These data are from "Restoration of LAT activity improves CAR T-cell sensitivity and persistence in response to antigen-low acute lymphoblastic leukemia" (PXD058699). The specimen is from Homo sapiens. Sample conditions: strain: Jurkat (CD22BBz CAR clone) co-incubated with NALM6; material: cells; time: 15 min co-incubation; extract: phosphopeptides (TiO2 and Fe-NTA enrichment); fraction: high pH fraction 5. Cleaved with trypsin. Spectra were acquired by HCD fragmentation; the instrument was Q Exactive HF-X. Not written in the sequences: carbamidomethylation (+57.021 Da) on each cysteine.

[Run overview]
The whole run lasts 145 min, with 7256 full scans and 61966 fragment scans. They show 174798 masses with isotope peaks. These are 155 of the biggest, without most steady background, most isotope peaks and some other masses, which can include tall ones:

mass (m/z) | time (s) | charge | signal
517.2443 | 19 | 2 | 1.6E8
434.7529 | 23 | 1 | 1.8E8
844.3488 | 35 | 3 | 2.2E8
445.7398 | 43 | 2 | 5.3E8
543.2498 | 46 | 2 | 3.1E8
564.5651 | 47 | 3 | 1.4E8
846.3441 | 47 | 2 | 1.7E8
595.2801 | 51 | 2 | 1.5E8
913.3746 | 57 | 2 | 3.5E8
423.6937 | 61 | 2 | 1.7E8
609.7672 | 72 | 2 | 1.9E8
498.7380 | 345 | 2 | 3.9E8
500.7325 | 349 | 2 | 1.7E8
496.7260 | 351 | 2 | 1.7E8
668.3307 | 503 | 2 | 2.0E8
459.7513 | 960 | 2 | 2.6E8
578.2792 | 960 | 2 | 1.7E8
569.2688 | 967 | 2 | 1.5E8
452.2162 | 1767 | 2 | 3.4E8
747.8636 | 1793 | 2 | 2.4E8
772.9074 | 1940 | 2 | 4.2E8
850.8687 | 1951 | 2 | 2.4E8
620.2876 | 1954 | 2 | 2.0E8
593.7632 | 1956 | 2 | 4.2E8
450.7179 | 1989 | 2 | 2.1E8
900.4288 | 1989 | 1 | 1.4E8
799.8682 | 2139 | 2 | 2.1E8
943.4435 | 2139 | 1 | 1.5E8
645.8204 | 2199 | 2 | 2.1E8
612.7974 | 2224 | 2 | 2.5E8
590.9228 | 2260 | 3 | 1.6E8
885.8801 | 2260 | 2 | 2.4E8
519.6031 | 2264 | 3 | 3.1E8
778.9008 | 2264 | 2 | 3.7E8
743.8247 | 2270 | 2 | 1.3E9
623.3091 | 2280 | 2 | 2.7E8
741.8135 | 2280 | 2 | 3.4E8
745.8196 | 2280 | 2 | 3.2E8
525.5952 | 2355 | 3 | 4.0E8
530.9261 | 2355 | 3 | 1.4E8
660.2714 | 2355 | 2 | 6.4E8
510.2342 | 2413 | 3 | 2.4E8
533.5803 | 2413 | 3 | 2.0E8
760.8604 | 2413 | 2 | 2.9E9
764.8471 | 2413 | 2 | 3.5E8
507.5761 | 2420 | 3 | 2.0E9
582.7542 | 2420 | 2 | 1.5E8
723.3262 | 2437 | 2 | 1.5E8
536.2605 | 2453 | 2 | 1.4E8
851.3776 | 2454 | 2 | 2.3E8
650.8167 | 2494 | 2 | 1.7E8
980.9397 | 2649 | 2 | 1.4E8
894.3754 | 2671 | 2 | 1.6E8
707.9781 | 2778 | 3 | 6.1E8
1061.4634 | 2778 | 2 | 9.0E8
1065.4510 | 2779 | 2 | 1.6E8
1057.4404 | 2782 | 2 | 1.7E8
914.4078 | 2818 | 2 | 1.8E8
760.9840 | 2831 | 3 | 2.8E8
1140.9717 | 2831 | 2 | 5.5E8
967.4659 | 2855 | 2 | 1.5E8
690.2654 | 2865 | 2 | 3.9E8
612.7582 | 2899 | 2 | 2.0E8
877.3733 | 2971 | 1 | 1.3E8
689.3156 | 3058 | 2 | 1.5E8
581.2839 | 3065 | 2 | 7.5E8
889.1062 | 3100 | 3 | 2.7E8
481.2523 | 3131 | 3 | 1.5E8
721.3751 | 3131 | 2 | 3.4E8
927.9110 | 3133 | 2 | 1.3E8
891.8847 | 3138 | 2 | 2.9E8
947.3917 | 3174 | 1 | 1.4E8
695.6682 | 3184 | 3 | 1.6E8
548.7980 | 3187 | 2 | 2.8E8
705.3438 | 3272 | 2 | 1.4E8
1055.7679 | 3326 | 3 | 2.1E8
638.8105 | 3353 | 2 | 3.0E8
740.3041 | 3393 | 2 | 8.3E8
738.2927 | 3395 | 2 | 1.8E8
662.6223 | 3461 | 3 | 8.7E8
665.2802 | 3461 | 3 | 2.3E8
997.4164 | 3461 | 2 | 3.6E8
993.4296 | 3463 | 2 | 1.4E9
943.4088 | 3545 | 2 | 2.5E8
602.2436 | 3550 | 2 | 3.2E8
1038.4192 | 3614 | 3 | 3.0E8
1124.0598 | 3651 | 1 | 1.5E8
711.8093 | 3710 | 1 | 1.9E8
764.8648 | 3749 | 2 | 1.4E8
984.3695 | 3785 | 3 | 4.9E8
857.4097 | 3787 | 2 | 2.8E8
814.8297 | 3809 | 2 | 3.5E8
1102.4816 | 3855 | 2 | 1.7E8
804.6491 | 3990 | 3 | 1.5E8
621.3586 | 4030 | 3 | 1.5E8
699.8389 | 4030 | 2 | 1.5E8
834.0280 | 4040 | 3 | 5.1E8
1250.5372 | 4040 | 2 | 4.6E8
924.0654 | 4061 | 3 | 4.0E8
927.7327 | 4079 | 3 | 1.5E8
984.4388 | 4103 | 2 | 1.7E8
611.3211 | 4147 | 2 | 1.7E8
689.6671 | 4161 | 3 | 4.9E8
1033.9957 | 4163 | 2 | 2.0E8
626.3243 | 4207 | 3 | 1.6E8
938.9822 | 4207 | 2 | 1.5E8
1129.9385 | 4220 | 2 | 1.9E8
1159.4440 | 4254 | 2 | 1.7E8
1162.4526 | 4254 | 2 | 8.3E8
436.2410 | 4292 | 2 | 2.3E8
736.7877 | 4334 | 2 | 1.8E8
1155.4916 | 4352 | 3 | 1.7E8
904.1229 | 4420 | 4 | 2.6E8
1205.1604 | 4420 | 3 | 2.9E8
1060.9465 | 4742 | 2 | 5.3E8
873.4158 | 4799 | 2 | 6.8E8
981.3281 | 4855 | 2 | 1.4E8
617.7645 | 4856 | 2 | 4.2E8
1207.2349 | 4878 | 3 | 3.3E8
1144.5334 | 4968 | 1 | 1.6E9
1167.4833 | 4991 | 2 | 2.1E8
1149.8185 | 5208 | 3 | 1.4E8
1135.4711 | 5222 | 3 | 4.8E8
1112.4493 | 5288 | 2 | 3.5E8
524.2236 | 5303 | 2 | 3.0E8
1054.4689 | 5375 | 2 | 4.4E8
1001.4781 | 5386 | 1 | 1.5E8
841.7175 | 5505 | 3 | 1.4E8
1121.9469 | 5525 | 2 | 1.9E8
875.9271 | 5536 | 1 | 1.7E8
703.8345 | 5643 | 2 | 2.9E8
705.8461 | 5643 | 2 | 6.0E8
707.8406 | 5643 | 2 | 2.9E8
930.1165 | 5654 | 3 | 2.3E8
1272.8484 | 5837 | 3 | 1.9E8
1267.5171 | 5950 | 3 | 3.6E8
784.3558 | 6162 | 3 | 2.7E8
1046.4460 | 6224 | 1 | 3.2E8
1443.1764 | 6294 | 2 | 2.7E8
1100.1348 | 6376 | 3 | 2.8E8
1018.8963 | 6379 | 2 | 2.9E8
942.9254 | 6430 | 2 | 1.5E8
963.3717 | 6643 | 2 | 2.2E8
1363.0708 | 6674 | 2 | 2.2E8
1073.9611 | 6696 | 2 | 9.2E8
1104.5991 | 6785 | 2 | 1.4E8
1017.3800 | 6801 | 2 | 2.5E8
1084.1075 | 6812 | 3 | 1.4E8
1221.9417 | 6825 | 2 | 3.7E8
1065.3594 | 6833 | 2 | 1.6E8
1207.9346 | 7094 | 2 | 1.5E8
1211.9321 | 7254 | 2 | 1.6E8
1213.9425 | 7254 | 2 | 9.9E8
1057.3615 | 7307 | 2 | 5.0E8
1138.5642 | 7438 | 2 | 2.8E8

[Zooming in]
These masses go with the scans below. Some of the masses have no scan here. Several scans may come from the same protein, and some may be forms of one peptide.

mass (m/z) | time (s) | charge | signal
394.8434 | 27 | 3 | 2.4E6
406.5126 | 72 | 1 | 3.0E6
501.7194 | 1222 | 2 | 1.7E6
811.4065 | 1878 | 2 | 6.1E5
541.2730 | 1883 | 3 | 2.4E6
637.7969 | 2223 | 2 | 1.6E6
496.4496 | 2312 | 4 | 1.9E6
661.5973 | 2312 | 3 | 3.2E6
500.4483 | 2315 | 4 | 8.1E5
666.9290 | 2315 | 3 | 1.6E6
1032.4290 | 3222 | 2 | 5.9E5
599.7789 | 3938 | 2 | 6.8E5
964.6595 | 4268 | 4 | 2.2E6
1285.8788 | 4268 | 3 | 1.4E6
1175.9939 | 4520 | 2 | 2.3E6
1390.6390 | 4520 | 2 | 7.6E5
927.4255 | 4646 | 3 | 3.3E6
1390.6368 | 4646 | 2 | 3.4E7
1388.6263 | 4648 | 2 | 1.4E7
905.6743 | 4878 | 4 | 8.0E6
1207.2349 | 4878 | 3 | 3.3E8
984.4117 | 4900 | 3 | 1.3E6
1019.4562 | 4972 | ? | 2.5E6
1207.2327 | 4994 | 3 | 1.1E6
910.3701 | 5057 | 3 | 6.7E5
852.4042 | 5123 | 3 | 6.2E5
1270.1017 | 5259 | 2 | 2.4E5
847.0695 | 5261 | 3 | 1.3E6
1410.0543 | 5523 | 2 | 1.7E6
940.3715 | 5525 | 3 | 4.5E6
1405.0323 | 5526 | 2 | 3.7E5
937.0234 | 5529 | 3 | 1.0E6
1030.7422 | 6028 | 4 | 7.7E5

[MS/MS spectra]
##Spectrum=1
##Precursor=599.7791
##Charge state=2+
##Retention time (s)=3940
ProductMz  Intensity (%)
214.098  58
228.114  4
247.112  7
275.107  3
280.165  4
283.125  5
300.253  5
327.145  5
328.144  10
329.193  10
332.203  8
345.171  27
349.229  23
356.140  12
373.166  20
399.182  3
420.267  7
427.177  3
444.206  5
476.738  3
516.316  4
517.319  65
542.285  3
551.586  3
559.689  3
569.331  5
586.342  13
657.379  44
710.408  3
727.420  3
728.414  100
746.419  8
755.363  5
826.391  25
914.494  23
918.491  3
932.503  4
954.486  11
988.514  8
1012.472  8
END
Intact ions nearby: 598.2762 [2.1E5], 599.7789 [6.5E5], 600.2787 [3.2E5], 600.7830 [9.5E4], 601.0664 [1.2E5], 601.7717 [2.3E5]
Ions assigned:
  349.23 y3
  420.27 y4
  517.32 y5
  755.36 y7
  826.39 y8
  1012.47 y9
  373.17 b2
  444.21 b3
  332.20 y3-NH3
  586.34 y6-H3PO4
  657.38 y7-H3PO4
  329.19 y7-H3PO4^2
  728.41 y8-H3PO4
  914.49 y9-H3PO4
  345.17 a2
Sequences that fit: {"WWAAS(+79.97)PAPAR(+6.02)": 0.99}
Source protein: LEM domain-containing protein 2 (LEMD2, Q8NC56)

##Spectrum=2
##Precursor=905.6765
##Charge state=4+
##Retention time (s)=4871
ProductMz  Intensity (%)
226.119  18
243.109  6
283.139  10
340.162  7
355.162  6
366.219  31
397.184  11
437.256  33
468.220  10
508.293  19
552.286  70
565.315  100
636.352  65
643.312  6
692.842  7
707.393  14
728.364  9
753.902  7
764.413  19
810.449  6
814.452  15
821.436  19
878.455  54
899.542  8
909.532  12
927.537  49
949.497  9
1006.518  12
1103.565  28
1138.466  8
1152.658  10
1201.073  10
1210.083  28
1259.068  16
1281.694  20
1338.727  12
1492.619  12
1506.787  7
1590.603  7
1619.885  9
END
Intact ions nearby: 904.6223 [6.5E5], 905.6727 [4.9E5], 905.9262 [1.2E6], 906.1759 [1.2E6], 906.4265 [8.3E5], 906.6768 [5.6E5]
Ions assigned:
  366.22 y4
  437.26 y5
  508.29 y6
  565.32 y7
  636.35 y8
  707.39 y9
  764.41 y10
  821.44 y11
  878.46 y12
  949.50 y13
  1006.52 y14
  1103.57 y15
  552.29 y15^2
  814.45 b7
  927.54 b8
  1152.66 b11
  1281.69 b12
  753.90 b15^2
  1619.89 b16
  810.45 b16^2
  1259.07 b25^2
  909.53 b8-H2O
  1210.08 b25-H3PO4^2
  899.54 a8
  226.12 internal PGA
  243.11 internal GAGG
  283.14 internal PGAG
  340.16 internal PGAGG
  355.16 internal PGAE
  397.18 internal PGAGGG
Sequences that fit: {"ESPR(+6.02)PLQLPGAEGPAIS(+79.97)DGEEGGGEPGAGGGAAGAAGAGR(+6.02)": 0.90}
Source protein: La-related protein 1 (LARP1, Q6PKG0)

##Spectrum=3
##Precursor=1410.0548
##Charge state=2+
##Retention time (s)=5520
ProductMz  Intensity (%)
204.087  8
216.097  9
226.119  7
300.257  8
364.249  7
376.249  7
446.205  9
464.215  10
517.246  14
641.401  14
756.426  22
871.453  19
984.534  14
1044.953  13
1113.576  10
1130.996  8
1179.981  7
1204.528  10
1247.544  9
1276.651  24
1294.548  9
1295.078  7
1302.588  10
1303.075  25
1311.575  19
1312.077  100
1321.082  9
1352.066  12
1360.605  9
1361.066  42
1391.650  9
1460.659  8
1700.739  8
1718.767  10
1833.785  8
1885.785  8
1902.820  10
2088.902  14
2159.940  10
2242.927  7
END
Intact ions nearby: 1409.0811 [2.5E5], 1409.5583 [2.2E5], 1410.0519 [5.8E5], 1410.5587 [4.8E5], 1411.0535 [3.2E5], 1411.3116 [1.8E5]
Ions assigned:
  364.25 y3
  641.40 y5
  756.43 y6
  871.45 y7
  984.53 y8
  1113.58 y9
  1276.65 y10
  1391.65 y11
  216.10 b2
  464.22 b4
  1718.77 y14-H3PO4
  1833.79 y15-H3PO4
  1179.98 y19-H3PO4^2
  446.21 b4-H2O
  517.25 b5-H2O
  1361.07 p-H3PO4^2
Sequences that fit: {"NTFTAWS(+79.97)DEES(+79.97)DYEIDDR(+6.02)DVNK(+4.03)": 0.90, "NTFT(+79.97)AWSDEES(+79.97)DYEIDDR(+6.02)DVNK(+4.03)": 0.05}
Source protein: La-related protein 1 (LARP1, Q6PKG0)

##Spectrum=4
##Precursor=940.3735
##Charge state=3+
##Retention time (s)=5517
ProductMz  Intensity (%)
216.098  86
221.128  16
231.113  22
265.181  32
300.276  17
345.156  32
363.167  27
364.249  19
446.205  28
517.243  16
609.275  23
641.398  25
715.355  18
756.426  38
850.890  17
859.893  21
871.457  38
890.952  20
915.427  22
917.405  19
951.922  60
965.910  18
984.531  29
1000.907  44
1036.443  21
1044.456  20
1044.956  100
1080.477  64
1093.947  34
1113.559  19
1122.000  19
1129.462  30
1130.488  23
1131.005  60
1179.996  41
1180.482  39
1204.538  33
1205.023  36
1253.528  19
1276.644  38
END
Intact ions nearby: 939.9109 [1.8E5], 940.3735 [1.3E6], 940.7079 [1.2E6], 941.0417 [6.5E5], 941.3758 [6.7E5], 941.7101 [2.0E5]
The same neutral mass as scan 3, in a different charge state and at about the same time. The peaks in common include that scan's b2, y3, y5, y6, y7, y8 and y10.
Ions assigned:
  265.18 y2
  364.25 y3
  641.40 y5
  756.43 y6
  871.46 y7
  984.53 y8
  1276.64 y10
  216.10 b2
  363.17 b3
  859.89 y14-H3PO4^2
  917.41 y15-H3PO4^2
  1000.91 y16-H3PO4^2
  1093.95 y17-H3PO4^2
  1129.46 y18-H3PO4^2
  1180.00 y19-H3PO4^2
  1253.53 y20-H3PO4^2
  345.16 b3-H2O
  446.21 b4-H2O
  517.24 b5-H2O
Sequences that fit: {"NTFTAWS(+79.97)DEES(+79.97)DYEIDDR(+6.02)DVNK(+4.03)": 0.99}
Source protein: La-related protein 1 (LARP1, Q6PKG0)

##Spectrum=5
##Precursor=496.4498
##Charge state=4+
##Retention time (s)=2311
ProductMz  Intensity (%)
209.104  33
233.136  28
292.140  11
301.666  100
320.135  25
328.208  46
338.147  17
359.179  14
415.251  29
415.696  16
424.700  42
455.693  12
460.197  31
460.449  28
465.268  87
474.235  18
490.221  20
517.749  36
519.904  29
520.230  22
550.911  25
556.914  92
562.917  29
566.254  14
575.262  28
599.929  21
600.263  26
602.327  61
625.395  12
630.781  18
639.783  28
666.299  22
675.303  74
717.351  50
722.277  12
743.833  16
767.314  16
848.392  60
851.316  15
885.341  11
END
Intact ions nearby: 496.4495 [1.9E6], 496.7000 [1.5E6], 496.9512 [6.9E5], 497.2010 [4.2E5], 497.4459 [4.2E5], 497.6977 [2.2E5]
Ions assigned:
  328.21 y2
  465.27 y3
  233.14 y3^2
  602.33 y4
  301.67 y4^2
  717.35 y5
  359.18 y5^2
  848.39 y6
  424.70 y6^2
  474.24 y7^2
  517.75 y8^2
  575.26 y9^2
  639.78 y10^2
  675.30 y11^2
  743.83 y12^2
  519.90 y13^3
  562.92 y14^3
  415.70 y6-H2O^2
  566.25 y9-H2O^2
  630.78 y10-H2O^2
  666.30 y11-H2O^2
  851.32 b8-H3PO4
  209.10 internal AH
  320.14 internal EAH-H2O
  338.15 internal EAH
Sequences that fit: {"S(+79.97)EEAHAEDSVMDHHFR(+6.02)": 0.99}
Source protein: SERPINE1 mRNA-binding protein 1 (SERBP1, Q8NC51)

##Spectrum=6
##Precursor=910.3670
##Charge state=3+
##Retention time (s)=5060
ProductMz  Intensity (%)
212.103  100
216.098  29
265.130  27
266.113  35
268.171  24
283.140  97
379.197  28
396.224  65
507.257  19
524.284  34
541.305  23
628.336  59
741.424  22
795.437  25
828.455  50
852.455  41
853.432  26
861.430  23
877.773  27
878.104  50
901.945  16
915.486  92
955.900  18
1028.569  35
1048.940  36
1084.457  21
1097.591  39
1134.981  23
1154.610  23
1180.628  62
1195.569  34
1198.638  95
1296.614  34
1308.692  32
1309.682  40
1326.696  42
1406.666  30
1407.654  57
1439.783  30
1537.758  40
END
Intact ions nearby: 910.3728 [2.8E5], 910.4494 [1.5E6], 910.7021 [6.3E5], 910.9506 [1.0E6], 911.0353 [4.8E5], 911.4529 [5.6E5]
Ions assigned:
  216.10 b2
  955.90 y16-H3PO4^2
  1048.94 y17-H3PO4^2
  1084.46 y18-H3PO4^2
  1134.98 y19-H3PO4^2
Sequences that fit: {"NTFTAWSDEES(+79.97)DYEIDDRDVNK": 0.30, "NTFTAWS(+79.97)DEESDYEIDDRDVNK": 0.30, "another sequence or form": 0.40}
Source protein: La-related protein 1 (LARP1, Q6PKG0), if the peptide is right

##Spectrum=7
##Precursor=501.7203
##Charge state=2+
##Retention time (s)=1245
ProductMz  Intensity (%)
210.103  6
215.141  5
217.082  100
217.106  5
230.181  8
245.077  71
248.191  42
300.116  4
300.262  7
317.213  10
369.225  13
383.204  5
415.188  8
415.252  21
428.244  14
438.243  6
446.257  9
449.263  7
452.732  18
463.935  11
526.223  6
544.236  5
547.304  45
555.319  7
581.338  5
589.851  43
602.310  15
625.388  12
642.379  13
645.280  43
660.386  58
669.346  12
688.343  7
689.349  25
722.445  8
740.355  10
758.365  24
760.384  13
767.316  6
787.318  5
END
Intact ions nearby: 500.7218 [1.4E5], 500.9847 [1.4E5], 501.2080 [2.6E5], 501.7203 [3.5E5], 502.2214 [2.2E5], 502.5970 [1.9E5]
Ions assigned:
  248.19 y2
  415.19 y3
  544.24 y4
  645.28 y5
  758.37 y6
  245.08 b2
  230.18 y2-H2O
  317.21 y3-H3PO4
  446.26 y4-H3PO4
  526.22 y4-H2O
  547.30 y5-H3PO4
  660.39 y6-H3PO4
  740.36 y6-H2O
  217.08 a2
  452.73 p-H3PO4^2
  215.14 internal LT
Sequences that fit: {"DELTES(+79.97)PK(+4.03)": 0.99}
Source protein: SERPINE1 mRNA-binding protein 1 (SERBP1, Q8NC51)

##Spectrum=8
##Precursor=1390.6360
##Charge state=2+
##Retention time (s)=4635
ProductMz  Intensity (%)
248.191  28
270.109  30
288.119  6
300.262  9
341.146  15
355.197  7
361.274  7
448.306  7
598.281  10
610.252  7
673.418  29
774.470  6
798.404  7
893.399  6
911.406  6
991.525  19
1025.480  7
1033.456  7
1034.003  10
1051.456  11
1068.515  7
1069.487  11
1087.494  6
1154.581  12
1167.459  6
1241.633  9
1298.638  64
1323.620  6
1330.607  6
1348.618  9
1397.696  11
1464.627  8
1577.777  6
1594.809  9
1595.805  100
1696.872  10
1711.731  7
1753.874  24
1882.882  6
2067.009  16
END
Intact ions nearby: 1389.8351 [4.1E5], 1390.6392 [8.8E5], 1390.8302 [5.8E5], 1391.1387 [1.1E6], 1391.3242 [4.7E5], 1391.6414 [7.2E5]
Ions assigned:
  248.19 y2
  361.27 y3
  448.31 y4
  673.42 y6
  774.47 y7
  991.53 y9
  1154.58 y10
  1298.64 y12
  1397.70 y13
  1595.81 y15
  798.40 y15^2
  1696.87 y16
  1753.87 y17
  2067.01 y20
  1034.00 y20^2
  1577.78 y15-H2O
  1025.48 y20-NH3^2
  1068.52 y21-H3PO4^2
  355.20 b4-H2O
  1087.49 b12-H3PO4
  1167.46 b12-H2O
  1464.63 b15-H2O
  270.11 internal EGT-H2O
  288.12 internal EGT
Sequences that fit: {"TASISSS(+79.97)PSEGTPTVGSYGCTPQSLPK(+4.03)": 0.80, "TASIS(+79.97)SSPSEGTPTVGSYGCTPQSLPK(+4.03)": 0.05}
Source protein: La-related protein 1 (LARP1, Q6PKG0)

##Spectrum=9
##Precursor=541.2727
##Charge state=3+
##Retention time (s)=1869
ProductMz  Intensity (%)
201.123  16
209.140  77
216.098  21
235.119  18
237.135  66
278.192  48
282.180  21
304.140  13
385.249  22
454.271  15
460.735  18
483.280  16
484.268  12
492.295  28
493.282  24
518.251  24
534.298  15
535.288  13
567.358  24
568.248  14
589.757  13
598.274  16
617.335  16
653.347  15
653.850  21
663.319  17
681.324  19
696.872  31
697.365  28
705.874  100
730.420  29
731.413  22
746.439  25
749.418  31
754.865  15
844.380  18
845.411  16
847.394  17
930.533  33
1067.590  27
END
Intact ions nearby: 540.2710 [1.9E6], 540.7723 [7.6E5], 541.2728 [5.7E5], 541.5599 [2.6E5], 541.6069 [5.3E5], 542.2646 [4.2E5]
Ions assigned:
  385.25 y3
  754.87 y12^2
  201.12 b2
  681.32 b6
  454.27 y4-H3PO4
  567.36 y5-H3PO4
  730.42 y6-H3PO4
  930.53 y8-H3PO4
  1067.59 y9-H3PO4
  534.30 y9-H3PO4^2
  705.87 y12-H3PO4^2
  663.32 b6-H2O
Sequences that fit: {"ISQQHSIYIS(+79.97)PHK(+4.03)": 0.99}
Source protein: Retinoblastoma-like protein 1 (RBL1, P28749)

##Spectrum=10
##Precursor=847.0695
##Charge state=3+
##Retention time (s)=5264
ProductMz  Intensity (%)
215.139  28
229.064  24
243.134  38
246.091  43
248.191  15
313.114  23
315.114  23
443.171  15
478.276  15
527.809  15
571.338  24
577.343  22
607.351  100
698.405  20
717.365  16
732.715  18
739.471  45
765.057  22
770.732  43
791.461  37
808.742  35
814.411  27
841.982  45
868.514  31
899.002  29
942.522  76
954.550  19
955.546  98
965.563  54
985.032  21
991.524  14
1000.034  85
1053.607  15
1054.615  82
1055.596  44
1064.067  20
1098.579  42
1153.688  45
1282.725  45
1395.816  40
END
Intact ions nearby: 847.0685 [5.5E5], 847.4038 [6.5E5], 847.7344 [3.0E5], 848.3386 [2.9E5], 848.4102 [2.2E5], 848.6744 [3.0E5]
Ions assigned:
  607.35 y5
  739.47 y6
  868.51 y7
  955.55 y8
  478.28 y8^2
  1054.62 y9
  527.81 y9^2
  1153.69 y10
  577.34 y10^2
  1282.73 y11
  1395.82 y12
  698.41 y12^2
  791.46 y14^2
  841.98 y15^2
  899.00 y16^2
  942.52 y17^2
  1000.03 y18^2
  1064.07 y19^2
  246.09 b2
  991.52 y18-NH3^2
  1098.58 y20-H3PO4^2
  229.06 b2-NH3
  315.11 b3-H3PO4
  443.17 b4-H3PO4
  814.41 p-H3PO4^3
  215.14 internal LE-CO
  243.13 internal LE
Sequences that fit: {"MNS(+79.97)QDSNTSVLEVVSEK(+4.03)PLSER(+6.02)": 0.99}
Source protein: DNA helicase MCM8 (MCM8, Q9UJA3)

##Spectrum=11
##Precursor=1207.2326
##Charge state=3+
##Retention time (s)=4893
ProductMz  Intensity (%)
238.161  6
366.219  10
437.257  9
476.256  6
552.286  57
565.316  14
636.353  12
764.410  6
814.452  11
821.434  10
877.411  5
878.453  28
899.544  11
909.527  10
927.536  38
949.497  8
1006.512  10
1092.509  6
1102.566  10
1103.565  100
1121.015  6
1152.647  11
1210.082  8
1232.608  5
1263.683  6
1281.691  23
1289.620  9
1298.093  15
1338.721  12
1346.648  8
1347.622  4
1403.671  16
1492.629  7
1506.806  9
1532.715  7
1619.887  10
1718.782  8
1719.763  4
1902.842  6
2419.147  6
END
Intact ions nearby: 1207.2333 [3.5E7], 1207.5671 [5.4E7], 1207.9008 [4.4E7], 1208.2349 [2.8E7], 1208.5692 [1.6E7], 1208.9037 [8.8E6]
Same neutral mass as scan 2, at another charge and at about the same time. The peaks in common include that scan's y8, y10, y11, y12, y13, y14, y15 and y15^2.
Ions assigned:
  238.16 y2
  366.22 y4
  437.26 y5
  565.32 y7
  636.35 y8
  764.41 y10
  821.43 y11
  878.45 y12
  949.50 y13
  1006.51 y14
  1103.57 y15
  552.29 y15^2
  1232.61 y16
  1289.62 y17
  1346.65 y18
  1403.67 y19
  1532.72 y20
  1718.78 y22
  476.26 b4
  814.45 b7
  927.54 b8
  1152.65 b11
  1281.69 b12
  1338.72 b13
  1506.81 b15
  1619.89 b16
  1902.84 y24-H3PO4
  1092.51 y27-H3PO4^2
  1121.02 y28-H3PO4^2
  1298.09 y32-H3PO4^2
  909.53 b8-H2O
  1263.68 b12-H2O
  2419.15 b25-H3PO4
  1210.08 b25-H3PO4^2
  899.54 a8
Sequences that fit: {"ESPR(+6.02)PLQLPGAEGPAIS(+79.97)DGEEGGGEPGAGGGAAGAAGAGR(+6.02)": 0.99}
Source protein: La-related protein 1 (LARP1, Q6PKG0)

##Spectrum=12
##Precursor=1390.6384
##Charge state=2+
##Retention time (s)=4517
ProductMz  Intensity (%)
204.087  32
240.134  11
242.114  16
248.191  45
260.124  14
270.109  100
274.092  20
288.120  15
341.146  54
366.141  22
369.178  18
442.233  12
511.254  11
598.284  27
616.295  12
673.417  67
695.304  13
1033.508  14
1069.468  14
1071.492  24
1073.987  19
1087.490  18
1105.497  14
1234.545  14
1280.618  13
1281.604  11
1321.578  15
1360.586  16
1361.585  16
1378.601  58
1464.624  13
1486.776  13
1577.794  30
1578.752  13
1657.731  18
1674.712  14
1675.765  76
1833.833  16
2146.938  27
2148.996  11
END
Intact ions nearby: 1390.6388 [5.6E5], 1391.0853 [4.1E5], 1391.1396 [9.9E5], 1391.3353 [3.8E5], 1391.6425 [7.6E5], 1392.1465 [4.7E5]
Ions assigned:
  248.19 y2
  673.42 y6
  1071.49 y9
  1234.55 y10
  1321.58 y11
  1378.60 y12
  1675.77 y15
  1833.83 y17
  1073.99 y20^2
  260.12 b3
  1105.50 b12
  1280.62 y12-H3PO4
  1360.59 y12-H2O
  1361.59 y12-NH3
  1577.79 y15-H3PO4
  242.11 b3-H2O
  442.23 b5-H2O
  616.30 b7-H2O
  1087.49 b12-H2O
  270.11 internal EGT-H2O
  288.12 internal EGT
Sequences that fit: {"TASISSSPSEGTPTVGSYGCT(+79.97)PQSLPK(+4.03)": 0.85, "another sequence or form": 0.15}
Source protein: La-related protein 1 (LARP1, Q6PKG0)

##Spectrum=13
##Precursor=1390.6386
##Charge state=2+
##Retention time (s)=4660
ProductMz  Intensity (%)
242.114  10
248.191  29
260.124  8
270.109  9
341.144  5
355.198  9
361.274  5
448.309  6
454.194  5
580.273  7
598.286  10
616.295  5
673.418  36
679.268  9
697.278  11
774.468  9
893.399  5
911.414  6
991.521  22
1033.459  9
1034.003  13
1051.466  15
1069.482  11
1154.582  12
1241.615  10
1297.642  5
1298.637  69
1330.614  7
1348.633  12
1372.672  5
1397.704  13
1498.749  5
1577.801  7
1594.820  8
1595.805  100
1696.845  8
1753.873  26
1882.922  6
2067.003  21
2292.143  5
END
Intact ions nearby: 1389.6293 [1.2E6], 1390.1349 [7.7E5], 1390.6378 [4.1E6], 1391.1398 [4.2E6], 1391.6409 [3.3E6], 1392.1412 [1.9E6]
The same precursor as scan 12, but 2 min later. A modification may sit on another residue here, which would move the fragments between the two sites. Recurring here: that scan's b3, y2 and y6.
Ions assigned:
  248.19 y2
  361.27 y3
  448.31 y4
  673.42 y6
  774.47 y7
  991.52 y9
  1154.58 y10
  1241.62 y11
  1298.64 y12
  1397.70 y13
  1498.75 y14
  1595.81 y15
  1696.85 y16
  1753.87 y17
  1882.92 y18
  2067.00 y20
  1034.00 y20^2
  260.12 b3
  1577.80 y15-H2O
  242.11 b3-H2O
  355.20 b4-H2O
  616.30 b7-H3PO4
Sequences that fit: {"TASISSS(+79.97)PSEGTPTVGSYGCTPQSLPK(+4.03)": 0.55, "TASIS(+79.97)SSPSEGTPTVGSYGCTPQSLPK(+4.03)": 0.20, "TASISS(+79.97)SPSEGTPTVGSYGCTPQSLPK(+4.03)": 0.20}
Source protein: La-related protein 1 (LARP1, Q6PKG0)

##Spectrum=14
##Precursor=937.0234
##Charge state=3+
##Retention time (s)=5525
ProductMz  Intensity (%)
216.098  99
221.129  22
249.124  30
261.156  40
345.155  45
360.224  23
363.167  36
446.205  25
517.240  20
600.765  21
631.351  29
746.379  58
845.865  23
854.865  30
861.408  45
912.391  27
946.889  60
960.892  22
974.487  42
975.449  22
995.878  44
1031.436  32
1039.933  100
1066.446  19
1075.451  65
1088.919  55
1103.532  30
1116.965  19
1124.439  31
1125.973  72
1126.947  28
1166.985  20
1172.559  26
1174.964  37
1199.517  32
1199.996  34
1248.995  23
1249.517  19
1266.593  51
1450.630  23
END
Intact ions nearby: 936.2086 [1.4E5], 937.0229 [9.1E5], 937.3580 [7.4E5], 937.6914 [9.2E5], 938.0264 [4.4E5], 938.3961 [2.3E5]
Against scan 3, the neutral mass is about 10.05 Da lighter. Shared peaks include that scan's b2. Moved by the same mass: that scan's y5 to 631.35, y6 to 746.38, y7 to 861.41, y8 to 974.49, y9 to 1103.53.
Ions assigned:
  261.16 y2
  360.22 y3
  631.35 y5
  746.38 y6
  861.41 y7
  974.49 y8
  1103.53 y9
  1266.59 y10
  216.10 b2
  363.17 b3
  854.87 y14-H3PO4^2
  995.88 y16-H3PO4^2
  1088.92 y17-H3PO4^2
  1124.44 y18-H3PO4^2
  1174.96 y19-H3PO4^2
  345.16 b3-H2O
  446.21 b4-H2O
  517.24 b5-H2O
  221.13 internal TF-CO
  249.12 internal TF
Sequences that fit: {"NTFTAWS(+79.97)DEES(+79.97)DYEIDDRDVNK": 0.99}
Source protein: La-related protein 1 (LARP1, Q6PKG0)

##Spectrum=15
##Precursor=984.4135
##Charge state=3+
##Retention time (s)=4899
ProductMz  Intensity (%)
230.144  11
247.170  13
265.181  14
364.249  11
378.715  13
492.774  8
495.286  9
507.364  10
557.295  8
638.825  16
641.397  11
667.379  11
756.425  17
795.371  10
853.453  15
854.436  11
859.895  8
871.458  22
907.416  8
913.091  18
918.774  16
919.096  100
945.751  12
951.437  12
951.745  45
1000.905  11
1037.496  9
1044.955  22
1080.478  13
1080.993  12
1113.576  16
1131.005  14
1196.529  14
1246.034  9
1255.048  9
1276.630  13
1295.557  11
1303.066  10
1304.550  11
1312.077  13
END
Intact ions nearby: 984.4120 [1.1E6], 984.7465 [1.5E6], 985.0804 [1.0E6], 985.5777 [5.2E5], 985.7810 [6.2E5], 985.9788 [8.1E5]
Against scan 4, the neutral mass is about 132.12 Da heavier. The peaks in common include that scan's y2, y3, y5, y6, y7 and y10. Shifted by that mass: scan 4's b3 to 495.29 (b4 here).
Ions assigned:
  265.18 y2
  364.25 y3
  641.40 y5
  756.43 y6
  378.72 y6^2
  871.46 y7
  492.77 y8^2
  1113.58 y9
  557.30 y9^2
  1276.63 y10
  638.83 y10^2
  247.17 b2
  495.29 b4
  667.38 b6
  853.45 b7
  854.44 y7-NH3
  795.37 y13-H3PO4^2
  859.90 y14-H3PO4^2
  1000.91 y16-H3PO4^2
  230.14 b2-NH3
  1037.50 b9-H3PO4
  951.75 p-H3PO4^3
Sequences that fit: {"K(+4.03)NTFTAWS(+79.97)DEES(+79.97)DYEIDDR(+6.02)DVNK(+4.03)": 0.99}
Source protein: La-related protein 1 (LARP1, Q6PKG0)

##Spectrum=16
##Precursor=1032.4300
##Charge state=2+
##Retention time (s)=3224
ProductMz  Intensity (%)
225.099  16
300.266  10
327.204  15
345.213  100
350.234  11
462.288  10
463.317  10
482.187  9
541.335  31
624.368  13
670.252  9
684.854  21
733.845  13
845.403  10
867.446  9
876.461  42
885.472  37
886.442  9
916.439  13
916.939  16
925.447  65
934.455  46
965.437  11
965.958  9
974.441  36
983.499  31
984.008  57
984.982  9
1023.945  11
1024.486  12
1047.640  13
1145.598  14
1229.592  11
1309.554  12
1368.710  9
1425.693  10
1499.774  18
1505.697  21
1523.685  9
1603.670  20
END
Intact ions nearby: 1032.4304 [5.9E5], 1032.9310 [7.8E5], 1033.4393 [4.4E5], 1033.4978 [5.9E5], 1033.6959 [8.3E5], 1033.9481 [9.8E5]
Ions assigned:
  345.21 y3
  541.34 y5
  1145.60 y10
  733.85 y13^2
  327.20 y3-H2O
  624.37 y6-H3PO4
  1047.64 y10-H3PO4
  1368.71 y13-H3PO4
  684.85 y13-H3PO4^2
Sequences that fit: {"ETES(+79.97)APGS(+79.97)PRAVT(+79.97)PVPTK": 0.50, "ET(+79.97)ESAPGS(+79.97)PRAVT(+79.97)PVPTK": 0.40, "another sequence or form": 0.10}
Source protein: La-related protein 1 (LARP1, Q6PKG0)

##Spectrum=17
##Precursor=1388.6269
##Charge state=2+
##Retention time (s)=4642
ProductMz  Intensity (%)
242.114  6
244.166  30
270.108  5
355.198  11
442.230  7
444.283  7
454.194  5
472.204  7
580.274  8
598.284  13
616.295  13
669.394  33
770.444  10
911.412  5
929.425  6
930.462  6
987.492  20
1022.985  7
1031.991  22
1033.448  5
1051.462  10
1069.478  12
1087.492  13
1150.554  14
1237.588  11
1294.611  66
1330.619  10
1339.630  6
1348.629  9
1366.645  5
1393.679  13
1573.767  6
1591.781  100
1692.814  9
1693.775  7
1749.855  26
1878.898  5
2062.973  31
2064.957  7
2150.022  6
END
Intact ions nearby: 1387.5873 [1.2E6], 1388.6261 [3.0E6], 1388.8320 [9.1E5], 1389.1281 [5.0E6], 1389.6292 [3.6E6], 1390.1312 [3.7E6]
Ions assigned:
  244.17 y2
  444.28 y4
  669.39 y6
  770.44 y7
  930.46 y8
  987.49 y9
  1150.55 y10
  1237.59 y11
  1294.61 y12
  1393.68 y13
  1591.78 y15
  1692.81 y16
  1749.86 y17
  1878.90 y18
  2062.97 y20
  1031.99 y20^2
  2150.02 y21
  1573.77 y15-H2O
  1022.99 y20-H2O^2
  242.11 b3-H3PO4
  355.20 b4-H3PO4
  442.23 b5-H3PO4
  616.30 b7-H3PO4
  929.43 b10-H3PO4
  1087.49 b12-H3PO4
  1339.63 p-H3PO4^2
  472.20 internal PSEGT
Sequences that fit: {"TAS(+79.97)ISSSPSEGTPTVGSYGCTPQSLPK": 0.30, "TASISSS(+79.97)PSEGTPTVGSYGCTPQSLPK": 0.25, "TASIS(+79.97)SSPSEGTPTVGSYGCTPQSLPK": 0.20, "TASISS(+79.97)SPSEGTPTVGSYGCTPQSLPK": 0.10}
Source protein: La-related protein 1 (LARP1, Q6PKG0)

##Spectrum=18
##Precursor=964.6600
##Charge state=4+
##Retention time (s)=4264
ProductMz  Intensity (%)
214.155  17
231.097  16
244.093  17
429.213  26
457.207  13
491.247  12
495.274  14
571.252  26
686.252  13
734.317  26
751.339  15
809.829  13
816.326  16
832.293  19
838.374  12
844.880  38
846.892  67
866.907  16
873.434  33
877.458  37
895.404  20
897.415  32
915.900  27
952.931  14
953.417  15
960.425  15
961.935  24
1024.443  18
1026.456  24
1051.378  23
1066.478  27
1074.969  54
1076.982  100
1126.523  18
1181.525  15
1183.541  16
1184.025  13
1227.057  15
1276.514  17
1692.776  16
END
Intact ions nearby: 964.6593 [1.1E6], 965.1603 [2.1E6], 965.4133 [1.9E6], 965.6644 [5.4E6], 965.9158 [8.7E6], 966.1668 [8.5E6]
Ions assigned:
  491.25 y4
  873.43 y8
  844.88 y15^2
  895.40 y16^2
  1024.44 y18^2
  1074.97 y19^2
  1181.53 y21^2
  686.25 b5
  1051.38 b8
  751.34 b6-H3PO4
  832.29 b6-NH3
  838.37 b7-H3PO4
  1066.48 b9-H3PO4
  214.16 a2
  429.21 internal QSNV
Sequences that fit: {"QIS(+79.97)YNYSDLDQSNVTEETPEGEEHHPVADTENK": 0.80, "QISY(+79.97)NYSDLDQSNVTEETPEGEEHHPVADTENK": 0.05, "another sequence or form": 0.15}
Source protein: SERPINE1 mRNA-binding protein 1 (SERBP1, Q8NC51)

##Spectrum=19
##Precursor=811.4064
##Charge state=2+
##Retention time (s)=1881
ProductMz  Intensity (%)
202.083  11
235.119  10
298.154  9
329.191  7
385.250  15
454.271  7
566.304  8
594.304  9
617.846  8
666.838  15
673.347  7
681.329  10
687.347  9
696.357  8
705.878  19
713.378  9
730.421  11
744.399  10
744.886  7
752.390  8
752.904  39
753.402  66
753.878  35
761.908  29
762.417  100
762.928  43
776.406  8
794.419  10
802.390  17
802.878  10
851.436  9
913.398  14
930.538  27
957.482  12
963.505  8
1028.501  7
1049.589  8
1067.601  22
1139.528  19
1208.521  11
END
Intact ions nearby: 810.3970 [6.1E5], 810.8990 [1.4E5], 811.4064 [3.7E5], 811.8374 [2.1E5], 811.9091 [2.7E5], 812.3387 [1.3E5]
Ions assigned:
  385.25 y3
  1028.50 y8
  594.30 b5
  681.33 b6
  794.42 b7
  957.48 b8
  454.27 y4-H3PO4
  730.42 y6-H3PO4
  930.54 y8-H3PO4
  1067.60 y9-H3PO4
  705.88 y12-H3PO4^2
  776.41 b7-H2O
  687.35 b12-H3PO4^2
  566.30 a5
  762.42 p-H3PO4^2
  802.39 p-H2O^2
  802.88 p-NH3^2
  235.12 internal PH
Sequences that fit: {"ISQQHSIYIS(+79.97)PHK(+4.03)": 0.99}
Source protein: Retinoblastoma-like protein 1 (RBL1, P28749)

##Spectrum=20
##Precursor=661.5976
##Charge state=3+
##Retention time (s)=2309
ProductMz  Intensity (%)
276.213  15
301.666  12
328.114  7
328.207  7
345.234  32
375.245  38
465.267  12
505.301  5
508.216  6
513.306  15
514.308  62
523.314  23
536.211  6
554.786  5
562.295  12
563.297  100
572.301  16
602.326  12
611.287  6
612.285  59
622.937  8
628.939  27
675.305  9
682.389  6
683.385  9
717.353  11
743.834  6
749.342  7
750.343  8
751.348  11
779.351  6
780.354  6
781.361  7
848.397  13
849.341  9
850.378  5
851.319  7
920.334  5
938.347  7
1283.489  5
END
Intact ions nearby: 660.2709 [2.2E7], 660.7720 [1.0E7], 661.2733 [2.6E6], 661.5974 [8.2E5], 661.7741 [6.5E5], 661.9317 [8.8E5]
The same neutral mass as scan 5, at another charge and at about the same time. Recurring here: that scan's y2, y3, y4, y4^2, y5, y6, y11^2 and y12^2.
Ions assigned:
  328.21 y2
  465.27 y3
  602.33 y4
  301.67 y4^2
  717.35 y5
  848.40 y6
  675.31 y11^2
  743.83 y12^2
  779.35 y13^2
  328.11 b3-H3PO4
  536.21 b5-H3PO4
  851.32 b8-H3PO4
  938.35 b9-H3PO4
  1283.49 b12-H3PO4
  628.94 p-H3PO4^3
Sequences that fit: {"S(+79.97)EEAHAEDSVMDHHFR(+6.02)": 0.99}
Source protein: SERPINE1 mRNA-binding protein 1 (SERBP1, Q8NC51)

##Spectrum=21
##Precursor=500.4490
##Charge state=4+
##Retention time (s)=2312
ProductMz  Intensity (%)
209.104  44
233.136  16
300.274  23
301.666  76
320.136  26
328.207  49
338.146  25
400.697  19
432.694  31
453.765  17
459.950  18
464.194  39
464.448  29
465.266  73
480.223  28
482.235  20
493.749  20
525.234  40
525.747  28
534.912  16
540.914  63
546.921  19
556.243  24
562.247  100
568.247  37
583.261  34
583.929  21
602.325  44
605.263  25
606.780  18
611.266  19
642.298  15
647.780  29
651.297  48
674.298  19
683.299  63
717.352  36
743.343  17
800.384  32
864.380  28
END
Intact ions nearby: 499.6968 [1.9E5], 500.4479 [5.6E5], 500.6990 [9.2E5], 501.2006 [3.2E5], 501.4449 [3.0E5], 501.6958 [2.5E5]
Compared with scan 20, this peptide measures about 16.00 Da heavier. The peaks in common include scan 20's y2, y3, y4, y4^2 and y5. Moved by the same mass, divided by the ion's charge: scan 20's y6 to 864.38, y11^2 to 683.30.
Ions assigned:
  328.21 y2
  465.27 y3
  233.14 y3^2
  602.33 y4
  301.67 y4^2
  717.35 y5
  864.38 y6
  432.69 y6^2
  482.24 y7^2
  525.75 y8^2
  583.26 y9^2
  647.78 y10^2
  683.30 y11^2
  525.23 y13^3
  568.25 y14^3
  611.27 y15^3
  800.38 y6-CH4SO
  400.70 y6-CH4SO^2
  493.75 y8-CH4SO^2
  651.30 y11-CH4SO^2
  674.30 y11-H2O^2
  209.10 internal AH
  320.14 internal EAH-H2O
  338.15 internal EAH
Sequences that fit: {"S(+79.97)EEAHAEDSVM(+15.99)DHHFR(+6.02)": 0.99}
Source protein: SERPINE1 mRNA-binding protein 1 (SERBP1, Q8NC51)

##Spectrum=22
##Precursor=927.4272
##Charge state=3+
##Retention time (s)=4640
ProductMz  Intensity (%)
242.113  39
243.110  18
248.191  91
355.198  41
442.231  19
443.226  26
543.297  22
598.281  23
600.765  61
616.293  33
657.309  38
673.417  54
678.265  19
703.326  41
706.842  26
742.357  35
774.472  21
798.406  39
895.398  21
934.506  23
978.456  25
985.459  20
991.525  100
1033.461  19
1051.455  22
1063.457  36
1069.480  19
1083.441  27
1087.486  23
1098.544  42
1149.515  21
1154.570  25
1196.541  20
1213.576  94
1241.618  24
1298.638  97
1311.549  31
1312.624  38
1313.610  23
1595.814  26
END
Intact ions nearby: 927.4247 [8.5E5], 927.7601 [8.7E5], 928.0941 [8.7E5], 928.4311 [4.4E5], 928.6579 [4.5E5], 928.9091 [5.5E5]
Ions assigned:
  248.19 y2
  673.42 y6
  774.47 y7
  934.51 y8
  991.53 y9
  1154.57 y10
  1241.62 y11
  1298.64 y12
  1595.81 y15
  798.41 y15^2
  985.46 y19^2
  242.11 b3-H2O
  355.20 b4-H2O
  442.23 b5-H2O
  616.29 b7-H3PO4
  1087.49 b12-H3PO4
Sequences that fit: {"TASISSS(+79.97)PSEGTPTVGSYGCTPQSLPK(+4.03)": 0.40, "TAS(+79.97)ISSSPSEGTPTVGSYGCTPQSLPK(+4.03)": 0.15, "T(+79.97)ASISSSPSEGTPTVGSYGCTPQSLPK(+4.03)": 0.15, "TASISSSPS(+79.97)EGTPTVGSYGCTPQSLPK(+4.03)": 0.05, "another sequence or form": 0.25}
Source protein: La-related protein 1 (LARP1, Q6PKG0), if the peptide is right

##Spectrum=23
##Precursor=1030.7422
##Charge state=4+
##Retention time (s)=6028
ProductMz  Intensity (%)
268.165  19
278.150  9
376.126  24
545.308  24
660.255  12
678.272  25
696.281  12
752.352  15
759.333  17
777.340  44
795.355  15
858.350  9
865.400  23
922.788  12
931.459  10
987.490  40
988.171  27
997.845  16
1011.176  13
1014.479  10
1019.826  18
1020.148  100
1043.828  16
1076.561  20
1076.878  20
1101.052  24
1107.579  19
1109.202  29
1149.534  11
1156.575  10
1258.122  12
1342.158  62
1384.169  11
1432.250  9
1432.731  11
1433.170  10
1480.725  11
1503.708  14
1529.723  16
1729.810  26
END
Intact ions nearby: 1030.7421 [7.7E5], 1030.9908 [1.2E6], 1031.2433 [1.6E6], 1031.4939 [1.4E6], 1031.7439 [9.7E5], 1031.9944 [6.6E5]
Ions assigned:
  1149.53 y10
  1503.71 y13
  752.35 y13^2
  1729.81 y15
  865.40 y15^2
  931.46 y16^2
  1101.05 y19^2
  1258.12 y21^2
  1342.16 y23^2
  1529.72 y26^2
  1020.15 y26^3
  1043.83 y27^3
  1109.20 y29^3
  696.28 b7
  795.36 b8
  1156.58 y20-NH3^2
  1480.73 y26-H3PO4^2
  678.27 b7-H2O
  777.34 b8-H2O
  1384.17 b26-H2O^2
  268.17 internal PVA
  376.13 internal PPT(+79.97)
Sequences that fit: {"GSESATYVPVAPPT(+79.97)PAWQPEIK(+4.03)PEPAWHDQDETSSVK(+4.03)": 0.90}
Source protein: La-related protein 1 (LARP1, Q6PKG0)

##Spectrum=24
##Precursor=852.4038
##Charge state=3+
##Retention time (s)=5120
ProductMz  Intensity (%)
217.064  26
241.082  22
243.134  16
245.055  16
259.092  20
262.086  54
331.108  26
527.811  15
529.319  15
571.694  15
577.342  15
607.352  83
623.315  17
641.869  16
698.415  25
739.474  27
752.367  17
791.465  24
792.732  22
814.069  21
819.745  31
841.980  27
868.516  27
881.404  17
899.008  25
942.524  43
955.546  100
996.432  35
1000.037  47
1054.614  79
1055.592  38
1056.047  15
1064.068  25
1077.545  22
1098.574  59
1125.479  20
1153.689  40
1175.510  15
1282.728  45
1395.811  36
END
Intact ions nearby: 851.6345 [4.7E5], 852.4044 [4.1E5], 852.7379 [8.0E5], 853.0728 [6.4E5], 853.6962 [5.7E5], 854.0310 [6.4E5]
Relative to scan 10, the neutral mass is about 16.00 Da heavier. The peaks in common include that scan's y12, y12^2, y14^2, y15^2, y16^2, y17^2, y18^2 and y19^2. Moved by the same mass: that scan's b2 to 262.09.
Ions assigned:
  607.35 y5
  739.47 y6
  868.52 y7
  955.55 y8
  1054.61 y9
  527.81 y9^2
  1153.69 y10
  577.34 y10^2
  1282.73 y11
  641.87 y11^2
  1395.81 y12
  698.42 y12^2
  791.47 y14^2
  841.98 y15^2
  899.01 y16^2
  942.52 y17^2
  1000.04 y18^2
  1064.07 y19^2
  262.09 b2
  1098.57 y20-H3PO4^2
  331.11 b3-H3PO4
  1175.51 b11-H3PO4
  819.75 p-H3PO4^3
  243.13 internal LE
Sequences that fit: {"M(+15.99)NS(+79.97)QDSNTSVLEVVSEK(+4.03)PLSER(+6.02)": 0.99}
Source protein: DNA helicase MCM8 (MCM8, Q9UJA3)

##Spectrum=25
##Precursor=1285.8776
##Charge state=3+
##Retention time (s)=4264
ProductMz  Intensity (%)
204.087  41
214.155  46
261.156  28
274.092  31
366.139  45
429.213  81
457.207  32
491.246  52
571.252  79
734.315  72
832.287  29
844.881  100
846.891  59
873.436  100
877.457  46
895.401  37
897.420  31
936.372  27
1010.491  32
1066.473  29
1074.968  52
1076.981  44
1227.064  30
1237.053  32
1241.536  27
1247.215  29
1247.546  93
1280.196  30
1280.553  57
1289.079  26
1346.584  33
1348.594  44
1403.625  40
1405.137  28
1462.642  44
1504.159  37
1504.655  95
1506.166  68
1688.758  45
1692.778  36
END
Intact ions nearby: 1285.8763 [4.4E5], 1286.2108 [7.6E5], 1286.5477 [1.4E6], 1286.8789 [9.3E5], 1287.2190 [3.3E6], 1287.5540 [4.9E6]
Ions assigned:
  261.16 y2
  491.25 y4
  873.44 y8
  1010.49 y9
  1462.64 y13
  1688.76 y15
  844.88 y15^2
  895.40 y16^2
  1074.97 y19^2
  1289.08 y23^2
  1346.58 y24^2
  1504.16 y27^2
  1280.55 y23-NH3^2
  832.29 b6-NH3
  1066.47 b9-H3PO4
  214.16 a2
  1280.20 p-NH3^3
  429.21 internal QSNV
  1504.66 y27^2+i
Sequences that fit: {"QIS(+79.97)YNYSDLDQSNVTEETPEGEEHHPVADTENK": 0.65, "QISY(+79.97)NYSDLDQSNVTEETPEGEEHHPVADTENK": 0.20, "another sequence or form": 0.15}
Source protein: SERPINE1 mRNA-binding protein 1 (SERBP1, Q8NC51)

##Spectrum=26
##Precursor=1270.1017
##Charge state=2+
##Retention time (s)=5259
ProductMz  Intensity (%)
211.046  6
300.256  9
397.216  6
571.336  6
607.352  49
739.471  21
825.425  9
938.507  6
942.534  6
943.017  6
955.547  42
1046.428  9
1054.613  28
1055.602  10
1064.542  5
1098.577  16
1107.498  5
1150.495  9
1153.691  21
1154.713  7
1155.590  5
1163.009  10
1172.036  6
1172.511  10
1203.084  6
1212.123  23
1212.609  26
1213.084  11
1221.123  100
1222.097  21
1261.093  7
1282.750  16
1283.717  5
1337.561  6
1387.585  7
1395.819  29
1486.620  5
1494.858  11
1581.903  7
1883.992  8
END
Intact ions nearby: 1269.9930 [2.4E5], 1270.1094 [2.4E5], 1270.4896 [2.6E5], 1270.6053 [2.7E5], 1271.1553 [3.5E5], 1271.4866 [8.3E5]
The same neutral mass as scan 10, at another charge and at about the same time. The peaks in common include scan 10's y5, y6, y8, y9, y10, y12 and y17^2.
Ions assigned:
  397.22 y3
  607.35 y5
  739.47 y6
  955.55 y8
  1054.61 y9
  1153.69 y10
  1395.82 y12
  1494.86 y13
  1581.90 y14
  942.53 y17^2
  938.51 y8-NH3
  1098.58 y20-H3PO4^2
  1155.59 y21-H3PO4^2
  1046.43 b10-H3PO4
  1221.12 p-H3PO4^2
  1261.09 p-H2O^2
Sequences that fit: {"MNS(+79.97)QDSNTSVLEVVSEK(+4.03)PLSER(+6.02)": 0.65, "MNSQDS(+79.97)NTSVLEVVSEK(+4.03)PLSER(+6.02)": 0.25, "MNSQDSNT(+79.97)SVLEVVSEK(+4.03)PLSER(+6.02)": 0.05}
Source protein: DNA helicase MCM8 (MCM8, Q9UJA3)

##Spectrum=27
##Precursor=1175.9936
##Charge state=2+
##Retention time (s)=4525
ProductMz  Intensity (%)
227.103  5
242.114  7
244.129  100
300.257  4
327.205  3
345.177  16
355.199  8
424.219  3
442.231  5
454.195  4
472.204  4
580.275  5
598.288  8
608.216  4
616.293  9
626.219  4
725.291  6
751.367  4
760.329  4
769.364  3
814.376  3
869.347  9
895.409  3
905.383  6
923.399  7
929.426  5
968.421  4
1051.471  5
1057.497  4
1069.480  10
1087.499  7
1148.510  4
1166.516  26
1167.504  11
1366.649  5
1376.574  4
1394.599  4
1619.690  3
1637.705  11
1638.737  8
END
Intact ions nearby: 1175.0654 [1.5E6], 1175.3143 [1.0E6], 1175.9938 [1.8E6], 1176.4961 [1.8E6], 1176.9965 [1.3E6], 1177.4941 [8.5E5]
Ions assigned:
  244.13 y2
  345.18 y3
  725.29 y6
  869.35 y8
  968.42 y9
  1166.52 y11
  1637.71 y16
  227.10 y2-NH3
  1148.51 y11-H2O
  1619.69 y16-H2O
  242.11 b3-H2O
  355.20 b4-H2O
  442.23 b5-H2O
  616.29 b7-H3PO4
  929.43 b10-H3PO4
  1087.50 b12-H3PO4
  472.20 internal PSEGT
Sequences that fit: {"TASISSS(+79.97)PSEGTPTVGSYGCTPQ": 0.30, "TAS(+79.97)ISSSPSEGTPTVGSYGCTPQ": 0.25, "T(+79.97)ASISSSPSEGTPTVGSYGCTPQ": 0.10, "TASIS(+79.97)SSPSEGTPTVGSYGCTPQ": 0.10, "another sequence or form": 0.25}
Source protein: La-related protein 1 (LARP1, Q6PKG0), if the peptide is right

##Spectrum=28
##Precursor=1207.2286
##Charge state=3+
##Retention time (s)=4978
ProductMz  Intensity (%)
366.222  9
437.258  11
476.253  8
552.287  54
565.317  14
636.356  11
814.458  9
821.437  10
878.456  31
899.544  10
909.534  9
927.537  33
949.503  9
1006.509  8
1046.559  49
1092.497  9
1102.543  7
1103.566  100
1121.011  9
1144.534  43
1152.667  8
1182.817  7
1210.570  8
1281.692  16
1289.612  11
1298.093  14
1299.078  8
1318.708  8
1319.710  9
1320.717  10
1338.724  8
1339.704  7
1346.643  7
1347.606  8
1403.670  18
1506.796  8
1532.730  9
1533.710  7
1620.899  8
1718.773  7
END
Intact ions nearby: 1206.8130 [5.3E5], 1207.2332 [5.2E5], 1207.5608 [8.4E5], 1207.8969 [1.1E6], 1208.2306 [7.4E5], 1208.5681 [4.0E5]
The same precursor as scan 11. Recurring here: that scan's y14, y15, y15^2, y17, y18, y19, y20 and y22.
Ions assigned:
  366.22 y4
  437.26 y5
  565.32 y7
  636.36 y8
  821.44 y11
  878.46 y12
  949.50 y13
  1006.51 y14
  1103.57 y15
  552.29 y15^2
  1289.61 y17
  1346.64 y18
  1403.67 y19
  1532.73 y20
  1718.77 y22
  476.25 b4
  814.46 b7
  927.54 b8
  1152.67 b11
  1281.69 b12
  1338.72 b13
  1506.80 b15
  1092.50 y27-H3PO4^2
  1121.01 y28-H3PO4^2
  1298.09 y32-H3PO4^2
  909.53 b8-H2O
  1320.72 b13-H2O
  1299.08 b26-NH3^2
  899.54 a8
Sequences that fit: {"ESPR(+6.02)PLQLPGAEGPAIS(+79.97)DGEEGGGEPGAGGGAAGAAGAGR(+6.02)": 0.99}
Source protein: La-related protein 1 (LARP1, Q6PKG0)

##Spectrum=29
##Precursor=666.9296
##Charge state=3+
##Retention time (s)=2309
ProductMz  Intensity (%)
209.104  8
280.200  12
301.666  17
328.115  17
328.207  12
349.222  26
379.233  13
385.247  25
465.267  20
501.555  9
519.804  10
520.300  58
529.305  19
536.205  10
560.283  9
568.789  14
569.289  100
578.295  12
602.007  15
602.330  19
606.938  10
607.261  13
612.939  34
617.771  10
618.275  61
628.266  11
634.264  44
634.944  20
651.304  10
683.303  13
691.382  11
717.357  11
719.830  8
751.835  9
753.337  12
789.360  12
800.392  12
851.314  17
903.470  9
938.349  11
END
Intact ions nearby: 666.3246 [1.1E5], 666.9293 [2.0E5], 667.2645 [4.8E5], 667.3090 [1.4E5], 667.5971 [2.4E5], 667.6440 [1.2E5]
Same neutral mass as scan 21, at another charge and at about the same time. Shared peaks include that scan's y2, y3, y4, y4^2, y5 and y11^2.
Ions assigned:
  328.21 y2
  465.27 y3
  602.33 y4
  301.67 y4^2
  717.36 y5
  683.30 y11^2
  751.84 y12^2
  800.39 y6-CH4SO
  651.30 y11-CH4SO^2
  719.83 y12-CH4SO^2
  328.12 b3-H3PO4
  536.21 b5-H3PO4
  851.31 b8-H3PO4
  938.35 b9-H3PO4
  634.26 p-H3PO4^3
Sequences that fit: {"S(+79.97)EEAHAEDSVM(+15.99)DHHFR(+6.02)": 0.99}
Source protein: SERPINE1 mRNA-binding protein 1 (SERBP1, Q8NC51)

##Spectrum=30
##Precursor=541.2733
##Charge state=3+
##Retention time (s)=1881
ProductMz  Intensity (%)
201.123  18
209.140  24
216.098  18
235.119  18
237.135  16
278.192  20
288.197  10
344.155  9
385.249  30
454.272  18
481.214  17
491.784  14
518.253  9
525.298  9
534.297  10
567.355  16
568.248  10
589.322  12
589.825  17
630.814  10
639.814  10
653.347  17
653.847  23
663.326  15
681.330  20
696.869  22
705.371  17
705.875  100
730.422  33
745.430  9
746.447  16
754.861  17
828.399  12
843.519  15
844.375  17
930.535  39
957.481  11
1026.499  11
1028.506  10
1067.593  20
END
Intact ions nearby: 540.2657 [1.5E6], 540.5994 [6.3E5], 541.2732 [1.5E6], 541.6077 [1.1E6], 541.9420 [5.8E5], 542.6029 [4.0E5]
The same neutral mass as scan 19, at another charge and at about the same time. Recurring here: that scan's b6, b8, y3 and y8.
Ions assigned:
  288.20 y2
  385.25 y3
  828.40 y6
  1028.51 y8
  754.86 y12^2
  201.12 b2
  681.33 b6
  957.48 b8
  454.27 y4-H3PO4
  567.36 y5-H3PO4
  730.42 y6-H3PO4
  930.54 y8-H3PO4
  1067.59 y9-H3PO4
  534.30 y9-H3PO4^2
  705.88 y12-H3PO4^2
  663.33 b6-H2O
  216.10 internal SQ
  235.12 internal PH
  344.16 internal SQQ
  481.21 internal SQQH
Sequences that fit: {"ISQQHSIYIS(+79.97)PHK(+4.03)": 0.99}
Source protein: Retinoblastoma-like protein 1 (RBL1, P28749)

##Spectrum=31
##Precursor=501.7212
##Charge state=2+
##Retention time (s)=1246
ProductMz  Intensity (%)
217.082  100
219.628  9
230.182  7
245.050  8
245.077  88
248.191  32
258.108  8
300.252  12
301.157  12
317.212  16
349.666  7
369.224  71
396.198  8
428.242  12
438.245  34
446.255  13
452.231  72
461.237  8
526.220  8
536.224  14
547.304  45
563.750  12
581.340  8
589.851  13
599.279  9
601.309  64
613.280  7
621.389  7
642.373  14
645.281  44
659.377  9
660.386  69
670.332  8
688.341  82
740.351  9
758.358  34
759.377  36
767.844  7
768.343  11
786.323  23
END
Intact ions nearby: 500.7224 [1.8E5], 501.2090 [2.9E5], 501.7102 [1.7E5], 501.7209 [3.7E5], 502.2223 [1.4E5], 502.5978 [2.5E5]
The same precursor as scan 7 and at about the same time. The peaks in common include scan 7's b2, y2, y5 and y6.
Ions assigned:
  248.19 y2
  645.28 y5
  758.36 y6
  245.08 b2
  230.18 y2-H2O
  317.21 y3-H3PO4
  446.26 y4-H3PO4
  526.22 y4-H2O
  547.30 y5-H3PO4
  660.39 y6-H3PO4
  740.35 y6-H2O
  217.08 a2
Sequences that fit: {"DELTES(+79.97)PK(+4.03)": 0.99}
Source protein: SERPINE1 mRNA-binding protein 1 (SERBP1, Q8NC51)

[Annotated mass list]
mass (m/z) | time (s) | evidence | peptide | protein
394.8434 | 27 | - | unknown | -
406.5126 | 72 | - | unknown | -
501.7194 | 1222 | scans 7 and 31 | DELTES(+79.97)PK(+4.03) | SERBP1
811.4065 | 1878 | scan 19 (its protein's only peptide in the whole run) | ISQQHSIYIS(+79.97)PHK(+4.03) | RBL1 (rests on one peptide)
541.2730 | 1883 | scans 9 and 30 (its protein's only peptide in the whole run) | ISQQHSIYIS(+79.97)PHK(+4.03) | RBL1 (rests on one peptide)
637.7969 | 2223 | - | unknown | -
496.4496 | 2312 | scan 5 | S(+79.97)EEAHAEDSVMDHHFR(+6.02) | SERBP1
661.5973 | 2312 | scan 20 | S(+79.97)EEAHAEDSVMDHHFR(+6.02) | SERBP1
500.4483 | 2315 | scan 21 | S(+79.97)EEAHAEDSVM(+15.99)DHHFR(+6.02) | SERBP1
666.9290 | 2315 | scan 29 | S(+79.97)EEAHAEDSVM(+15.99)DHHFR(+6.02) | SERBP1
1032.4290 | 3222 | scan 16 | ETES(+79.97)APGS(+79.97)PRAVT(+79.97)PVPTK (site uncertain) | LARP1
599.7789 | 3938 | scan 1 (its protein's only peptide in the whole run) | WWAAS(+79.97)PAPAR(+6.02) | LEMD2 (rests on one peptide)
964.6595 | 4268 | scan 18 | QIS(+79.97)YNYSDLDQSNVTEETPEGEEHHPVADTENK (site uncertain) | SERBP1
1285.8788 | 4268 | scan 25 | QIS(+79.97)YNYSDLDQSNVTEETPEGEEHHPVADTENK (site uncertain) | SERBP1
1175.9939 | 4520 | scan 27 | TASISSS(+79.97)PSEGTPTVGSYGCTPQ (only a guess) | LARP1, if the peptide is right
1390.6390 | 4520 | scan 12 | TASISSSPSEGTPTVGSYGCT(+79.97)PQSLPK(+4.03) | LARP1
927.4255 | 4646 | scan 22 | TASISSS(+79.97)PSEGTPTVGSYGCTPQSLPK(+4.03) (only a guess) | LARP1, if the peptide is right
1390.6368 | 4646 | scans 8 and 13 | TASISSS(+79.97)PSEGTPTVGSYGCTPQSLPK(+4.03) (site uncertain) | LARP1
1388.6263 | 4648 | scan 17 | TAS(+79.97)ISSSPSEGTPTVGSYGCTPQSLPK (site uncertain) | LARP1
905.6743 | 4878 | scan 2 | ESPR(+6.02)PLQLPGAEGPAIS(+79.97)DGEEGGGEPGAGGGAAGAAGAGR(+6.02) | LARP1
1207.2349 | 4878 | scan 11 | ESPR(+6.02)PLQLPGAEGPAIS(+79.97)DGEEGGGEPGAGGGAAGAAGAGR(+6.02) | LARP1
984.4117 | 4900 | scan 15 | K(+4.03)NTFTAWS(+79.97)DEES(+79.97)DYEIDDR(+6.02)DVNK(+4.03) | LARP1
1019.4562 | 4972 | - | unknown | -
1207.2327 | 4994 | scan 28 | ESPR(+6.02)PLQLPGAEGPAIS(+79.97)DGEEGGGEPGAGGGAAGAAGAGR(+6.02) | LARP1
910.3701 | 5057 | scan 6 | NTFTAWSDEES(+79.97)DYEIDDRDVNK (only a guess) | LARP1, if the peptide is right
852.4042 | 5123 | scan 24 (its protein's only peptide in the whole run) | M(+15.99)NS(+79.97)QDSNTSVLEVVSEK(+4.03)PLSER(+6.02) | MCM8 (rests on one peptide)
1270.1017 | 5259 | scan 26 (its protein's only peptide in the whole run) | MNS(+79.97)QDSNTSVLEVVSEK(+4.03)PLSER(+6.02) (site uncertain) | MCM8 (rests on one peptide)
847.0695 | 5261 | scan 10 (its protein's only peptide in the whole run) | MNS(+79.97)QDSNTSVLEVVSEK(+4.03)PLSER(+6.02) | MCM8 (rests on one peptide)
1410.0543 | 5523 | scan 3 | NTFTAWS(+79.97)DEES(+79.97)DYEIDDR(+6.02)DVNK(+4.03) (site uncertain) | LARP1
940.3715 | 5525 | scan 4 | NTFTAWS(+79.97)DEES(+79.97)DYEIDDR(+6.02)DVNK(+4.03) | LARP1
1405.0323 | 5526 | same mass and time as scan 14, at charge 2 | NTFTAWS(+79.97)DEES(+79.97)DYEIDDRDVNK | LARP1
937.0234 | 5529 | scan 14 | NTFTAWS(+79.97)DEES(+79.97)DYEIDDRDVNK | LARP1
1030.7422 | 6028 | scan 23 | GSESATYVPVAPPT(+79.97)PAWQPEIK(+4.03)PEPAWHDQDETSSVK(+4.03) | LARP1

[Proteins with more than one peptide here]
- Scans 2, 3, 4, 8, 11, 12, 13, 14, 15, 16, 17, 23 and 28: 6 peptides of La-related protein 1 (LARP1, Q6PKG0). These scans cover residues 74-113, 290-326, 514-531, 620-642 and 845-871 of its 1096 residues. Scans 6, 22 and 27 may belong here too.
- Scans 5, 7, 18, 20, 21, 25, 29 and 31: 3 peptides of SERPINE1 mRNA-binding protein 1 (SERBP1, Q8NC51). These scans cover residues 229-236, 241-273 and 330-345 of its 408 residues.